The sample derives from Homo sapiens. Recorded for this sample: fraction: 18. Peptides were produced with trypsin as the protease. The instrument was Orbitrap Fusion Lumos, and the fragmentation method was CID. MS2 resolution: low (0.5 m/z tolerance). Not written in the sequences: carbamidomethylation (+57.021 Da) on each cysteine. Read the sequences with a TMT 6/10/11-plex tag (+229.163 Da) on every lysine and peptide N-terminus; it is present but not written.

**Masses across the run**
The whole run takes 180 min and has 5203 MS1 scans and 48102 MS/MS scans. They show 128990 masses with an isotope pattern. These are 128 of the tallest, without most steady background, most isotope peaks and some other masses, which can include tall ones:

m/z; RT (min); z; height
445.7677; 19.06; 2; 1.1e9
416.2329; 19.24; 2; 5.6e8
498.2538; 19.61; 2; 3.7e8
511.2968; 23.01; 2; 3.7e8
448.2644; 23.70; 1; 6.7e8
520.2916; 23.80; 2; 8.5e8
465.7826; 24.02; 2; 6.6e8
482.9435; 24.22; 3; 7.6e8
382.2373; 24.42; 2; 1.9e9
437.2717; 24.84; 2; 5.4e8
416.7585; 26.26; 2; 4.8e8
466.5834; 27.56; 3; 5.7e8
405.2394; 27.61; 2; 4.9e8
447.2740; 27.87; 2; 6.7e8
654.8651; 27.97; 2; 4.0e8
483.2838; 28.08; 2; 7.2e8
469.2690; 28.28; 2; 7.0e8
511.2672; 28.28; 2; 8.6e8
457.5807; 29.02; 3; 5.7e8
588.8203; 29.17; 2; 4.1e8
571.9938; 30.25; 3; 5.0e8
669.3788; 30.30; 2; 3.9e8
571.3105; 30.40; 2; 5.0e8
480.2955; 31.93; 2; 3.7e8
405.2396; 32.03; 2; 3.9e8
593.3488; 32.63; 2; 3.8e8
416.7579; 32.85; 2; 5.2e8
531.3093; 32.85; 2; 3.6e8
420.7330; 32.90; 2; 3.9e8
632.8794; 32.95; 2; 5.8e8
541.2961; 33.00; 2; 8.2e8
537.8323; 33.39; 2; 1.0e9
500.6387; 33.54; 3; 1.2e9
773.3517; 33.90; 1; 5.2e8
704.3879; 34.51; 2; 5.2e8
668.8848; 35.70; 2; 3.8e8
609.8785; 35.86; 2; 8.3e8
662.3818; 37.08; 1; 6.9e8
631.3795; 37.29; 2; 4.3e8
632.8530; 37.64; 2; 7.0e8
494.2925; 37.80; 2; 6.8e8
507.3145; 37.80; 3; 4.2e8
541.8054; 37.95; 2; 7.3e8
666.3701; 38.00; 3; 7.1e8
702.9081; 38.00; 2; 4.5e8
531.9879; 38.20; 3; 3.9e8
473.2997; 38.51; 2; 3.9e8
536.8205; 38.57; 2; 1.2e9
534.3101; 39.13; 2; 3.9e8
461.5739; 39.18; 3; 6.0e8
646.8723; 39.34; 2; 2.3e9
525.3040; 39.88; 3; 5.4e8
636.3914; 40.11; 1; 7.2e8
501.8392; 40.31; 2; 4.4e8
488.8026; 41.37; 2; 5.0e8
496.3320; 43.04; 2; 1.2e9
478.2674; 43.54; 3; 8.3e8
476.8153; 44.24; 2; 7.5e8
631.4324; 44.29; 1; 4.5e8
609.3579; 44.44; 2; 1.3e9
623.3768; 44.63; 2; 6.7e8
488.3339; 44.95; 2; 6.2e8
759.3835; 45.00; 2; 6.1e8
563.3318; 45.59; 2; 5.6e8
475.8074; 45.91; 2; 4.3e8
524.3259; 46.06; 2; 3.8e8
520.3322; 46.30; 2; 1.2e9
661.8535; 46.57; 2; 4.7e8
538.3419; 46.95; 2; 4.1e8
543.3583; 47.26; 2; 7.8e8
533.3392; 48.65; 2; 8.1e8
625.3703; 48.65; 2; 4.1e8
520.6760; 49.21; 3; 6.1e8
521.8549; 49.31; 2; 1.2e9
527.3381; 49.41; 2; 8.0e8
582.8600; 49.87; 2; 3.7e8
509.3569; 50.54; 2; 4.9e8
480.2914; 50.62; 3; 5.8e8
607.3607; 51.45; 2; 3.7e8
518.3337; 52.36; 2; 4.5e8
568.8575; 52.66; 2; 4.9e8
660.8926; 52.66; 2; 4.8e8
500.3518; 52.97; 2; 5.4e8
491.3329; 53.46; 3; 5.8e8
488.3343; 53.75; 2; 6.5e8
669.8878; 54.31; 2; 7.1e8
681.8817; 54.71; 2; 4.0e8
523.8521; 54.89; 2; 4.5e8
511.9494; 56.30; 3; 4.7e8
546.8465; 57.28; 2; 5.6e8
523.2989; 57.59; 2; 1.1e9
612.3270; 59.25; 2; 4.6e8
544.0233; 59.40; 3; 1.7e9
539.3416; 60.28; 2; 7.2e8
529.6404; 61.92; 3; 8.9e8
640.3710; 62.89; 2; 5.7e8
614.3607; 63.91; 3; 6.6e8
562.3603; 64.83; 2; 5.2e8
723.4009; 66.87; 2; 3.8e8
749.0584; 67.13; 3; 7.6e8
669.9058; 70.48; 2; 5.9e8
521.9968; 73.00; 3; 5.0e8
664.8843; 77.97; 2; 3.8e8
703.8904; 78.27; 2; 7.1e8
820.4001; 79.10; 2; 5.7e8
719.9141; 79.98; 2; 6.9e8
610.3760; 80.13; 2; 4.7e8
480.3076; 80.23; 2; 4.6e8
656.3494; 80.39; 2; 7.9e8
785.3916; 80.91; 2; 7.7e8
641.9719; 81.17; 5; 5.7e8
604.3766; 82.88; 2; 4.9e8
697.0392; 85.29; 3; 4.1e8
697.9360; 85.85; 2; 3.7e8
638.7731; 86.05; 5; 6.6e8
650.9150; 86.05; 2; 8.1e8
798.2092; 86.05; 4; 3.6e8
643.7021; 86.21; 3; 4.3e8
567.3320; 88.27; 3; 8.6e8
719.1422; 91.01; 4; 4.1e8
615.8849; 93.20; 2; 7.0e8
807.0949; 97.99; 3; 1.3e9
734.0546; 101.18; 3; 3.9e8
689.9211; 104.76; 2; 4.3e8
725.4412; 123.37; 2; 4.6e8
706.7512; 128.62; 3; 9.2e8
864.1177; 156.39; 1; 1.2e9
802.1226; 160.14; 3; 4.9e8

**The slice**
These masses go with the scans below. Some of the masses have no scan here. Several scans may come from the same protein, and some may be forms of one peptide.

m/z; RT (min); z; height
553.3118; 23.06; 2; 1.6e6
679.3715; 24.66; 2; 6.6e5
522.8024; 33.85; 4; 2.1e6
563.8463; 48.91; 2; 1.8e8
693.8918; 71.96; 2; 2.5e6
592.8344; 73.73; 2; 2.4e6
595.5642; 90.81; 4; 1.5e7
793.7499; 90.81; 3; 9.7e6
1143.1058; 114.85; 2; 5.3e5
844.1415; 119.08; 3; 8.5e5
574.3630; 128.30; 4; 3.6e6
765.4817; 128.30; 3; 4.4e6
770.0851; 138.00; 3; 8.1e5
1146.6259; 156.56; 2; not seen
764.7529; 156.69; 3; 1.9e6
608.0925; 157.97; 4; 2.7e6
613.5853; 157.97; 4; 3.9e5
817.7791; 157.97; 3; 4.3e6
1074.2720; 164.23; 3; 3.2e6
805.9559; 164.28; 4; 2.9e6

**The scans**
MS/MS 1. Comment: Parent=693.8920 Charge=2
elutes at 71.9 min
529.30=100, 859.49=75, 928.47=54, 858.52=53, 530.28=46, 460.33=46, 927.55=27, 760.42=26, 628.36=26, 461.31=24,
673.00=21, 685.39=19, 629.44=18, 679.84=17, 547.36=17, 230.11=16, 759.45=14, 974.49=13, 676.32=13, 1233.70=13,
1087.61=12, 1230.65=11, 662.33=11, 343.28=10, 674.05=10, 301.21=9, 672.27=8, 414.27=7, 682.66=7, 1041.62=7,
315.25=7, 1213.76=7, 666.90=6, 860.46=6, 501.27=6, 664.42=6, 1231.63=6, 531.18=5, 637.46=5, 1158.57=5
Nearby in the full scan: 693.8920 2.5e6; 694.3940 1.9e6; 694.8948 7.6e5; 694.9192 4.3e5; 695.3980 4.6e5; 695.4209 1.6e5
Candidates, best first:
- ALDVPSDITAR (confidence 0.99)
Explained peaks: 460.33 (y4) | 662.33 (y6) | 759.45 (y7) | 858.52 (y8) | 301.21 (b1) | 414.27 (b2) | 529.30 (b3) | 628.36 (b4) | 927.55 (b7) | 501.27 (a3) | 530.28 (b3 M+1)

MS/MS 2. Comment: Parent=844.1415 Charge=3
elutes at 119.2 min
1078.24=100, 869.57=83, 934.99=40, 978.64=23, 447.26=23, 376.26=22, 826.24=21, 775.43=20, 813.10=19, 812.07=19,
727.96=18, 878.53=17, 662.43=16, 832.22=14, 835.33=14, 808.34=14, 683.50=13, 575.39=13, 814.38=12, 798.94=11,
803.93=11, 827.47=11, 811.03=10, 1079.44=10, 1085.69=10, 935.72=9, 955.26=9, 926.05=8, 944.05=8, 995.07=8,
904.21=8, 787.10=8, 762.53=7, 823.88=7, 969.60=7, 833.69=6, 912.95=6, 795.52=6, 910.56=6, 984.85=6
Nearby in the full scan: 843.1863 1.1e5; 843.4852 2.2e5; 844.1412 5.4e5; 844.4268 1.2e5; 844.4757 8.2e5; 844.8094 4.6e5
Candidates, best first:
- LENSPVENVTAASTLLSQAK (confidence 0.90)
Explained peaks: 376.26 (y1) | 447.26 (y2) | 575.39 (y3) | 662.43 (y4) | 775.43 (y5) | 727.96 (b12²⁺) | 878.53 (b15²⁺) | 934.99 (b16²⁺) | 978.64 (b17²⁺) | 1078.24 (b19²⁺) | 1085.69 (y19-H2O²⁺) | 683.50 (b11-H2O²⁺) | 762.53 (b13-H2O²⁺) | 813.10 (b14-H2O²⁺) | 926.05 (b16-H2O²⁺) | 969.60 (b17-H2O²⁺) | 869.57 (b6 or b15-H2O²⁺)

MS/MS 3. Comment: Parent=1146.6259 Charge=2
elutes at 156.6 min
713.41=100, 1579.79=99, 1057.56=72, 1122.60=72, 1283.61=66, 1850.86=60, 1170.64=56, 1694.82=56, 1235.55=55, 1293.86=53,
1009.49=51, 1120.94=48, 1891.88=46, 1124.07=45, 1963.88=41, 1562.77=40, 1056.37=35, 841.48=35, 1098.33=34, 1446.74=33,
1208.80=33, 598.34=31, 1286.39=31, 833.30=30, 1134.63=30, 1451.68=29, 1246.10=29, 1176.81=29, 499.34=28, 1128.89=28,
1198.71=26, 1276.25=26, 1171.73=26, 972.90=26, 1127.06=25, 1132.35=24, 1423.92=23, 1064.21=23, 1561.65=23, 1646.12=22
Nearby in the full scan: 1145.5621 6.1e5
Candidates, best first:
- VLGVDQSEILYQAMDIIR (confidence 0.99)
Explained peaks: 1009.49 (y8) | 1122.60 (y9) | 1235.55 (y10) | 1451.68 (y12) | 1579.79 (y13) | 1694.82 (y14) | 1850.86 (y16) | 1963.88 (y17) | 499.34 (b3) | 598.34 (b4) | 713.41 (b5) | 841.48 (b6) | 1057.56 (b8) | 1170.64 (b9) | 1283.61 (b10) | 1446.74 (b11) | 1891.88 (b15) | 1562.77 (y13-NH3) | 1171.73 (b9 M+1)

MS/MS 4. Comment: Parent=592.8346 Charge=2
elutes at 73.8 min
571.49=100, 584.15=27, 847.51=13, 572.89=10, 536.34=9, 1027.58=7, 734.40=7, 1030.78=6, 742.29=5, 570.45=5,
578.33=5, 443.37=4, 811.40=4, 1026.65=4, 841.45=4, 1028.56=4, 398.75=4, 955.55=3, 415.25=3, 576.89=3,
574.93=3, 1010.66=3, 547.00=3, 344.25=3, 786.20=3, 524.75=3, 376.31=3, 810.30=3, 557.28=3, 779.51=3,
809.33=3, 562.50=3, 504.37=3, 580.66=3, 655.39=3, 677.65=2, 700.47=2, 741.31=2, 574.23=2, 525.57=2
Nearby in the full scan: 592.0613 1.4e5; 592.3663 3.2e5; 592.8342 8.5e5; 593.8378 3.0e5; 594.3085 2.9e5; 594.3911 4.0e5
Candidates, best first:
- NVFSGIYR (confidence 0.99)
Explained peaks: 841.45 (y7) | 344.25 (b1) | 443.37 (b2) | 734.40 (b5) | 847.51 (b6) | 1010.66 (b7) | 578.33 (y5-NH3) | 415.25 (a2) | 562.50 (a3) | 584.15 (precursor-H2O²⁺)

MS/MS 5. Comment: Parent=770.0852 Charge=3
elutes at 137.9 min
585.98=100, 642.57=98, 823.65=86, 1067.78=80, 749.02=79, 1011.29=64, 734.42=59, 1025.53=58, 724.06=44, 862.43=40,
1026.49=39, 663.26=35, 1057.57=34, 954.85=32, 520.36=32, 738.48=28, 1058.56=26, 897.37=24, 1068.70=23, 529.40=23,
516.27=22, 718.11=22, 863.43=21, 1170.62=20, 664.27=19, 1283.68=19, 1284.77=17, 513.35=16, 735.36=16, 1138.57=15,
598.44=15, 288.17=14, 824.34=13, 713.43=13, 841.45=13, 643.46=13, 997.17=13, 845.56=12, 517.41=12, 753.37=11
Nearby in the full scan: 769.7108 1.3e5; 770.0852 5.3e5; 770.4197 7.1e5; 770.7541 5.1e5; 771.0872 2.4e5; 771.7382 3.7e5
Compared with scan 3, this peptide measures about 16.00 Da heavier. The peaks in common include scan 3's b4, b5, b6, b8, b9 and b10. Shifted by that mass: that scan's y8 to 1025.53, y9 to 1138.57.
Candidates, best first:
- VLGVDQSEILYQAM[Oxidation]DIIR (confidence 0.99)
Explained peaks: 288.17 (y2) | 516.27 (y4) | 663.26 (y5) | 862.43 (y7) | 1025.53 (y8) | 513.35 (y8²⁺) | 1138.57 (y9) | 598.44 (b4) | 713.43 (b5) | 841.45 (b6) | 1057.57 (b8) | 529.40 (b8²⁺) | 1170.62 (b9) | 585.98 (b9²⁺) | 1283.68 (b10) | 642.57 (b10²⁺) | 724.06 (b11²⁺) | 823.65 (b13²⁺) | 954.85 (b15²⁺) | 1011.29 (b16²⁺) | 1067.78 (b17²⁺) | 734.42 (y6 or y12²⁺) | 664.27 (y5 M+1) | 863.43 (y7 M+1) | 1026.49 (y8 M+1) | 1058.56 (b8 M+1) | 1284.77 (b10 M+1)

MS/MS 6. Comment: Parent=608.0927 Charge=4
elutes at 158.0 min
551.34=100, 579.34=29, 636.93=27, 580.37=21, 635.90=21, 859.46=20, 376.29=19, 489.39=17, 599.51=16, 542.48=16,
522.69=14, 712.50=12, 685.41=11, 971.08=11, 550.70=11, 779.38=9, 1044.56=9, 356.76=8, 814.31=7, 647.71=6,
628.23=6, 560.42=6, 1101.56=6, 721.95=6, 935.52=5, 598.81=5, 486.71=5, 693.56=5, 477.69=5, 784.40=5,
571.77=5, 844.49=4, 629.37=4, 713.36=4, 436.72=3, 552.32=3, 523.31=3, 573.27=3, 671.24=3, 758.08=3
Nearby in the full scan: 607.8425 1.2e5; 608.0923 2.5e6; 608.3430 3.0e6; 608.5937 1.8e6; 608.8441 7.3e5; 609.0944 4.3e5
Candidates, best first:
- ALNALCDGLIDELNQALK (confidence 0.99)
Explained peaks: 376.29 (y1) | 489.39 (y2) | 560.42 (y3) | 636.93 (y9²⁺) | 721.95 (y11²⁺) | 779.38 (y12²⁺) | 859.46 (y13²⁺) | 599.51 (b4) | 712.50 (b5) | 579.34 (b9²⁺) | 635.90 (b10²⁺) | 758.08 (b12²⁺) | 935.52 (b15²⁺) | 971.08 (b16²⁺) | 542.48 (y3-H2O) | 844.49 (a6) | 522.69 (y7²⁺ or b8²⁺) | 1044.56 (b8 or y7) | 713.36 (b5 M+1)

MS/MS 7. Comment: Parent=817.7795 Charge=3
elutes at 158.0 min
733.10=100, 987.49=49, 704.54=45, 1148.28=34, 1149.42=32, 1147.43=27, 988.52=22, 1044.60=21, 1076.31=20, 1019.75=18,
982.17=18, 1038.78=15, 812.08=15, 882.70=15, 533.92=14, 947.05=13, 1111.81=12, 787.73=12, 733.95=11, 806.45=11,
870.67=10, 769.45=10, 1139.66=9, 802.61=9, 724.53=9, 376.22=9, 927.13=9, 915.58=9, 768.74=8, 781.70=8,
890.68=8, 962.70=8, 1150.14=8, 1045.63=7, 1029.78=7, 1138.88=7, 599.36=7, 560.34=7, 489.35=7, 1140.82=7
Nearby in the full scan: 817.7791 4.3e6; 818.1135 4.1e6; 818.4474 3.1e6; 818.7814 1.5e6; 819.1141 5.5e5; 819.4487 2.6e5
Compared with scan 6, the neutral mass is about 21.97 Da heavier. Shared peaks include scan 6's b4, y1, y2 and y3. Shifted by that mass, divided by the ion's charge: that scan's b12²⁺ to 768.74, b16²⁺ to 982.17, y11²⁺ to 733.10, y13²⁺ to 870.67.
Candidates, best first:
- ALNALCDGLIDELNQALK with a sodium ion in place of a proton (+21.982 Da); the site is not settled (confidence 0.90)
Explained peaks: 376.22 (y1) | 489.35 (y2) | 560.34 (y3) | 802.61 (y5) | 915.58 (y6) | 733.10 (y11²⁺) | 870.67 (y13²⁺) | 927.13 (y14²⁺) | 962.70 (y15²⁺) | 1019.75 (y16²⁺) | 1076.31 (y17²⁺) | 599.36 (b4) | 987.49 (b7) | 768.74 (b12²⁺) | 882.70 (b14²⁺) | 982.17 (b16²⁺) | 1038.78 (b17²⁺) | 1139.66 (b9-H2O) | 1029.78 (b17-H2O²⁺) | 704.54 (y10²⁺ or b11²⁺) | 1044.60 (y7 or b8) | 812.08 (precursor-H2O³⁺) | 988.52 (b7 M+1) | 1140.82 (b9-H2O M+1)

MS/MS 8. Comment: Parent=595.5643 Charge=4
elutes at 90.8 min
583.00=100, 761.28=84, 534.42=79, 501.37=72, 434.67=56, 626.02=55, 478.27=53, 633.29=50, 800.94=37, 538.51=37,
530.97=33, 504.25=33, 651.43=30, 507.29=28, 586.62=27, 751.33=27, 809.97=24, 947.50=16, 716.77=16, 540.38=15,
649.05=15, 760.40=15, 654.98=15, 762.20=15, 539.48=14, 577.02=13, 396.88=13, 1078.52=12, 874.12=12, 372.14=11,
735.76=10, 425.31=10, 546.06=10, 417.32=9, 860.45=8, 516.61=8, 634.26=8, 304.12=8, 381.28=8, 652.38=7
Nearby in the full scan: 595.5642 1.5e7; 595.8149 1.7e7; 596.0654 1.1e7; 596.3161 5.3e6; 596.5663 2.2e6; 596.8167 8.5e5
Candidates, best first:
- LWM[Oxidation]AEAQSGTGQLQEQK (confidence 0.90)
Explained peaks: 504.25 (y2) | 633.29 (y3) | 761.28 (y4) | 381.28 (y4²⁺) | 716.77 (y11²⁺) | 947.50 (b6) | 809.97 (b13²⁺) | 874.12 (b14²⁺) | 800.94 (b13-H2O²⁺) | 501.37 (a2) | 634.26 (y3 M+1) | 762.20 (y4 M+1)

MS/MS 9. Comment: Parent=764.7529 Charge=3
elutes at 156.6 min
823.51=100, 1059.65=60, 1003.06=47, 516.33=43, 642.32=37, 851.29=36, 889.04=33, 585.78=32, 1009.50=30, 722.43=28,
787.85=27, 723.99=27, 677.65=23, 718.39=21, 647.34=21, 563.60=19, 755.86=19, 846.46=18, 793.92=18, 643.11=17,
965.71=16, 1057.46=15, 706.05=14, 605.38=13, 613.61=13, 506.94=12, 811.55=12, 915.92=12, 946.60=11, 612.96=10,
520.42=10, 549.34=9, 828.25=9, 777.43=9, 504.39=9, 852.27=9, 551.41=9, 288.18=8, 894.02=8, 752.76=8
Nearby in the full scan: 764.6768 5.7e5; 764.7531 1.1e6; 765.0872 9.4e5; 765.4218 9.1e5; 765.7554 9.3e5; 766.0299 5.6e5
Compared with scan 5, this peptide measures about 16.00 Da lighter. The peaks in common include scan 5's b8, b9²⁺, b10²⁺, b11²⁺, y2 and y4. Moved by the same mass, divided by the ion's charge: scan 5's b15²⁺ to 946.60, b16²⁺ to 1003.06, b17²⁺ to 1059.65, y5 to 647.34, y7 to 846.46.
Candidates, best first:
- VLGVDQSEILYQAMDIIR (confidence 0.90)
Explained peaks: 288.18 (y2) | 516.33 (y4) | 647.34 (y5) | 718.39 (y6) | 846.46 (y7) | 1009.50 (y8) | 1057.46 (b8) | 585.78 (b9²⁺) | 642.32 (b10²⁺) | 723.99 (b11²⁺) | 787.85 (b12²⁺) | 889.04 (b14²⁺) | 946.60 (b15²⁺) | 1003.06 (b16²⁺) | 1059.65 (b17²⁺) | 823.51 (b13²⁺ or b6-H2O)

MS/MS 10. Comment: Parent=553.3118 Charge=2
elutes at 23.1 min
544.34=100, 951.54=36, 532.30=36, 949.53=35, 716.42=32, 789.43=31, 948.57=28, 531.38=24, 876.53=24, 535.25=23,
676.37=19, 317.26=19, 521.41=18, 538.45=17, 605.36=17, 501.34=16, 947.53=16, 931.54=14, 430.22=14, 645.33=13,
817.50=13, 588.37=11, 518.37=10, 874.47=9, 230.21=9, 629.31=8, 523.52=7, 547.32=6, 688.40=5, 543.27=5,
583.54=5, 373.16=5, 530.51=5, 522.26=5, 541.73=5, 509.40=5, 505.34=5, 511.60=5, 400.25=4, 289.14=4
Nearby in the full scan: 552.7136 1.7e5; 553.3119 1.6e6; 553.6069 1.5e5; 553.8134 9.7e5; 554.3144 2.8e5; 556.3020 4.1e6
Candidates, best first:
- SLASGATGGR (confidence 0.99)
Explained peaks: 289.14 (y3) | 518.37 (y6) | 605.36 (y7) | 676.37 (y8) | 789.43 (y9) | 317.26 (b1) | 430.22 (b2) | 501.34 (b3) | 588.37 (b4) | 645.33 (b5) | 716.42 (b6) | 817.50 (b7) | 874.47 (b8) | 931.54 (b9) | 373.16 (y4-NH3) | 688.40 (a6) | 544.34 (precursor-H2O²⁺)

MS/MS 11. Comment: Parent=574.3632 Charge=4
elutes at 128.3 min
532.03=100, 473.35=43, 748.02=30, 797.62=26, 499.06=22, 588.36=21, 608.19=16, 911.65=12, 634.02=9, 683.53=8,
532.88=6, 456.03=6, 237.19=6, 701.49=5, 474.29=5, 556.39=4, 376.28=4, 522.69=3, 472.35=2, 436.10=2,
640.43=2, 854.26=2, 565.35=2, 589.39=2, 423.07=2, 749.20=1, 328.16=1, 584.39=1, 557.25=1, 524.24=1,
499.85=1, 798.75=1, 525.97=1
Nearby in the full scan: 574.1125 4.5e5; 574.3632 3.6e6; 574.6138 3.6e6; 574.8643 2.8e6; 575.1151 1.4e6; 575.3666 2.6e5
Candidates, best first:
- KAVIPEAVVEVLDPK (confidence 0.95)
Explained peaks: 376.28 (y1) | 473.35 (y2) | 237.19 (y2²⁺) | 588.36 (y3) | 701.49 (y4) | 436.10 (b4²⁺) | 634.02 (b8²⁺) | 748.02 (b10²⁺) | 797.62 (b11²⁺) | 683.53 (b9²⁺ or y4-H2O) | 911.65 (b13²⁺ or y6-H2O) | 474.29 (y2 M+1) | 589.39 (y3 M+1)

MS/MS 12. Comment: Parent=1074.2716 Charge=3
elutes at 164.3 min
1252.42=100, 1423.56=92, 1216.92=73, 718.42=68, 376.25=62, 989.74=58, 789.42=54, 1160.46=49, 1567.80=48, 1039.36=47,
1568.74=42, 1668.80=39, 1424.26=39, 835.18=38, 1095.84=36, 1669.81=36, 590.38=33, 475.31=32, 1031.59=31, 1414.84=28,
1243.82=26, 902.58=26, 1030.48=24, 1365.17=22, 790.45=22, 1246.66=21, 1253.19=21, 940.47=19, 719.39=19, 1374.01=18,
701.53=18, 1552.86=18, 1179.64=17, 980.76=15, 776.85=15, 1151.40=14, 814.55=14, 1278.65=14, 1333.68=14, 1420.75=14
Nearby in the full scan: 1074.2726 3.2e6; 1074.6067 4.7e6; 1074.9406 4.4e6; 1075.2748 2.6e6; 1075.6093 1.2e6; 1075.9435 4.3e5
Candidates, best first:
- VTLSALDTSESSFTPLVVIELAQDVK (confidence 0.99)
Explained peaks: 376.25 (y1) | 475.31 (y2) | 590.38 (y3) | 718.42 (y4) | 789.42 (y5) | 902.58 (y6) | 1031.59 (y7) | 1243.82 (y9) | 1552.86 (y12) | 776.85 (y12²⁺) | 701.53 (b5) | 814.55 (b6) | 1246.66 (b10) | 1333.68 (b11) | 1420.75 (b12) | 1567.80 (b13) | 1668.80 (b14) | 835.18 (b14²⁺) | 940.47 (b16²⁺) | 989.74 (b17²⁺) | 1039.36 (b18²⁺) | 1095.84 (b19²⁺) | 1160.46 (b20²⁺) | 1216.92 (b21²⁺) | 1252.42 (b22²⁺) | 1374.01 (b24²⁺) | 1423.56 (b25²⁺) | 980.76 (b17-H2O²⁺) | 1151.40 (b20-H2O²⁺) | 1030.48 (b8 or b18-H2O²⁺) | 1365.17 (b24-H2O²⁺ or b24-NH3²⁺) | 719.39 (y4 M+1) | 790.45 (y5 M+1) | 1568.74 (b13 M+1) | 1669.81 (b14 M+1)

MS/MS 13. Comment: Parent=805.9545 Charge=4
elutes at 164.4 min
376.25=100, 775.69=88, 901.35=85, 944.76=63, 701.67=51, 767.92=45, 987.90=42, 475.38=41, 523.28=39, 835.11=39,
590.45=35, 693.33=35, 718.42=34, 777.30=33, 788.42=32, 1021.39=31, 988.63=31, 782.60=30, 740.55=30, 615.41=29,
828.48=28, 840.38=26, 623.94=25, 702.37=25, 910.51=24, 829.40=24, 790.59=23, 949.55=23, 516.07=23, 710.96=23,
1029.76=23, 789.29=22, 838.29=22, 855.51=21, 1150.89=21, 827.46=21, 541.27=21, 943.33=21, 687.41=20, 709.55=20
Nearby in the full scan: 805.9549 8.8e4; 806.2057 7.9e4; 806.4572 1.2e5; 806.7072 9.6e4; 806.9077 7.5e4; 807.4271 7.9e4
Same neutral mass as scan 12, at another charge and at about the same time. Shared peaks include scan 12's b14²⁺, y1, y2, y3 and y4.
Candidates, best first:
- VTLSALDTSESSFTPLVVIELAQDVK (confidence 0.90)
Explained peaks: 376.25 (y1) | 475.38 (y2) | 590.45 (y3) | 718.42 (y4) | 827.46 (y13²⁺) | 901.35 (y14²⁺) | 944.76 (y15²⁺) | 987.90 (y16²⁺) | 623.94 (b10²⁺) | 710.96 (b12²⁺) | 835.11 (b14²⁺)

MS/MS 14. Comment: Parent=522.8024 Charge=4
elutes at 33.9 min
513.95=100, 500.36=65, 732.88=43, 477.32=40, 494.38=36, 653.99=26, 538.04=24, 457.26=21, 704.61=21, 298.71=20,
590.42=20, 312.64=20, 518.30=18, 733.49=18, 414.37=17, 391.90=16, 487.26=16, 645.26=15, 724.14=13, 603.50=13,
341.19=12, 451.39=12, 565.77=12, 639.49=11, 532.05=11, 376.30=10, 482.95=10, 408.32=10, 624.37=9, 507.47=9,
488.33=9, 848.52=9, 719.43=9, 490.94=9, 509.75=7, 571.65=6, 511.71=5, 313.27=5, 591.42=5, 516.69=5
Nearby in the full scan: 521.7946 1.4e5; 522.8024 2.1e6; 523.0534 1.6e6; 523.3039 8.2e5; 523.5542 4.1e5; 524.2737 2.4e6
Candidates, best first:
- EAGHGTTKEEITK (confidence 0.99)
Explained peaks: 376.30 (y1) | 477.32 (y2) | 590.42 (y3) | 719.43 (y4) | 848.52 (y5) | 603.50 (y6²⁺) | 653.99 (y7²⁺) | 704.61 (y8²⁺) | 732.88 (y9²⁺) | 487.26 (b3) | 624.37 (b4) | 312.64 (b4²⁺) | 341.19 (b5²⁺) | 391.90 (b6²⁺) | 500.36 (b10³⁺) | 518.30 (precursor-H2O⁴⁺) | 591.42 (y3 M+1)

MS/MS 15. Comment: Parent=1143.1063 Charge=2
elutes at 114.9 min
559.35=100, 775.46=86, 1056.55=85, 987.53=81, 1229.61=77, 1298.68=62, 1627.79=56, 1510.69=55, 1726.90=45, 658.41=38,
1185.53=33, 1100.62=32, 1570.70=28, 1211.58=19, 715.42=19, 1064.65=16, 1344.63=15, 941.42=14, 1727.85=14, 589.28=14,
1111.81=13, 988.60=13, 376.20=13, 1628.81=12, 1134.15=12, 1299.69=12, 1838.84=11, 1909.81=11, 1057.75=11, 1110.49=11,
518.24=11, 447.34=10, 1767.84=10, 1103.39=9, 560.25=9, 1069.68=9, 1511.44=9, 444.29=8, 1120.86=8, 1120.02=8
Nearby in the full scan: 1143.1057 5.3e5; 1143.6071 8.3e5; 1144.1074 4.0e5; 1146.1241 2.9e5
Candidates, best first:
- TLDVGPEDELPDWAAAK (confidence 0.99)
Explained peaks: 376.20 (y1) | 447.34 (y2) | 518.24 (y3) | 589.28 (y4) | 775.46 (y5) | 987.53 (y7) | 1100.62 (y8) | 1229.61 (y9) | 1344.63 (y10) | 1570.70 (y12) | 1627.79 (y13) | 1726.90 (y14) | 444.29 (b2) | 559.35 (b3) | 658.41 (b4) | 715.42 (b5) | 941.42 (b7) | 1056.55 (b8) | 1185.53 (b9) | 1298.68 (b10) | 1510.69 (b12) | 1767.84 (b14) | 1838.84 (b15) | 1909.81 (b16) | 1211.58 (y9-H2O) | 1134.15 (precursor-H2O²⁺) | 560.25 (b3 M+1) | 988.60 (y7 M+1) | 1057.75 (b8 M+1) | 1299.69 (b10 M+1) | 1628.81 (y13 M+1) | 1727.85 (y14 M+1)

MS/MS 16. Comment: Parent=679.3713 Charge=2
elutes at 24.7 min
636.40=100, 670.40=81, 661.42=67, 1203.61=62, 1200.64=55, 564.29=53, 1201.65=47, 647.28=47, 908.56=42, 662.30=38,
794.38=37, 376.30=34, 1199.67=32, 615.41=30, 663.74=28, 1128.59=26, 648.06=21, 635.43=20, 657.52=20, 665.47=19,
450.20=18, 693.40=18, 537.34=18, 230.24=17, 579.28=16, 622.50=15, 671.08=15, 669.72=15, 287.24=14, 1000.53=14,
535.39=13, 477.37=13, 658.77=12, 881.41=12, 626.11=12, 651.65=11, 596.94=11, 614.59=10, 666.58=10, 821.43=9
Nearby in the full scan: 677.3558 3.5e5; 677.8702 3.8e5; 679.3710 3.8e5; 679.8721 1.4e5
Candidates, best first:
- GYSQESTK (confidence 0.99)
Explained peaks: 376.30 (y1) | 477.37 (y2) | 564.29 (y3) | 693.40 (y4) | 821.43 (y5) | 908.56 (y6) | 287.24 (b1) | 450.20 (b2) | 537.34 (b3) | 665.47 (b4) | 794.38 (b5) | 881.41 (b6) | 647.28 (b4-H2O) | 670.40 (precursor-H2O²⁺) | 666.58 (b4 M+1)

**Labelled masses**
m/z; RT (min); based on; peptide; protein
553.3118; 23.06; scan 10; SLASGATGGR; PRMT3
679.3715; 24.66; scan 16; GYSQESTK; ESCO1
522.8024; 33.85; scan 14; EAGHGTTKEEITK; ATP2B4
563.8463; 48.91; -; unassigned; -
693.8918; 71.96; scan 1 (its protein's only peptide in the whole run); ALDVPSDITAR; GRB14 (rests on one peptide)
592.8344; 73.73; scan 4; NVFSGIYR; ATP2B4
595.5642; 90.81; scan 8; LWM[Oxidation]AEAQSGTGQLQEQK; RUSC1
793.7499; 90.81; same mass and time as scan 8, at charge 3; LWM[Oxidation]AEAQSGTGQLQEQK; RUSC1
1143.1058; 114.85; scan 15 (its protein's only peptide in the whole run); TLDVGPEDELPDWAAAK; PHKG2 (rests on one peptide)
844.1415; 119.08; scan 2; LENSPVENVTAASTLLSQAK; ESCO1
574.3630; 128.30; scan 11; KAVIPEAVVEVLDPK; PRMT3
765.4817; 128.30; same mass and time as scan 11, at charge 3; KAVIPEAVVEVLDPK; PRMT3
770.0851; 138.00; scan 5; VLGVDQSEILYQAM[Oxidation]DIIR; PRMT3
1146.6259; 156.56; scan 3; VLGVDQSEILYQAMDIIR; PRMT3
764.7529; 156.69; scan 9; VLGVDQSEILYQAMDIIR; PRMT3
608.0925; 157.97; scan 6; ALNALCDGLIDELNQALK; ECHS1
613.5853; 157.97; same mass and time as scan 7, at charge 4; ALNALCDGLIDELNQALK with a sodium ion in place of a proton (+21.982 Da); the site is not settled; ECHS1
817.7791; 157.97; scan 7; ALNALCDGLIDELNQALK plus a sodium ion in place of a proton (+21.982 Da), site not determined; ECHS1
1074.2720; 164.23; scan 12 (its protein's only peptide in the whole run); VTLSALDTSESSFTPLVVIELAQDVK; ANO10 (rests on one peptide)
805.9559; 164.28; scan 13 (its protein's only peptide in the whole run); VTLSALDTSESSFTPLVVIELAQDVK; ANO10 (rests on one peptide)

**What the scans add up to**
- Scans 2 and 16: 2 peptides of N-acetyltransferase ESCO1 (ESCO1, Q5FWF5). These scans cover residues 92-99 and 520-539 of its 840 residues.
- Scans 3, 5, 9, 10 and 11: 3 peptides of Protein arginine N-methyltransferase 3 (PRMT3, O60678). These scans cover residues 3-12, 281-298 and 396-410 of its 531 residues.
- Scans 4 and 14: 2 peptides of Plasma membrane calcium-transporting ATPase 4 (ATP2B4, P23634). These scans cover residues 986-993 and 1059-1071 of its 1241 residues.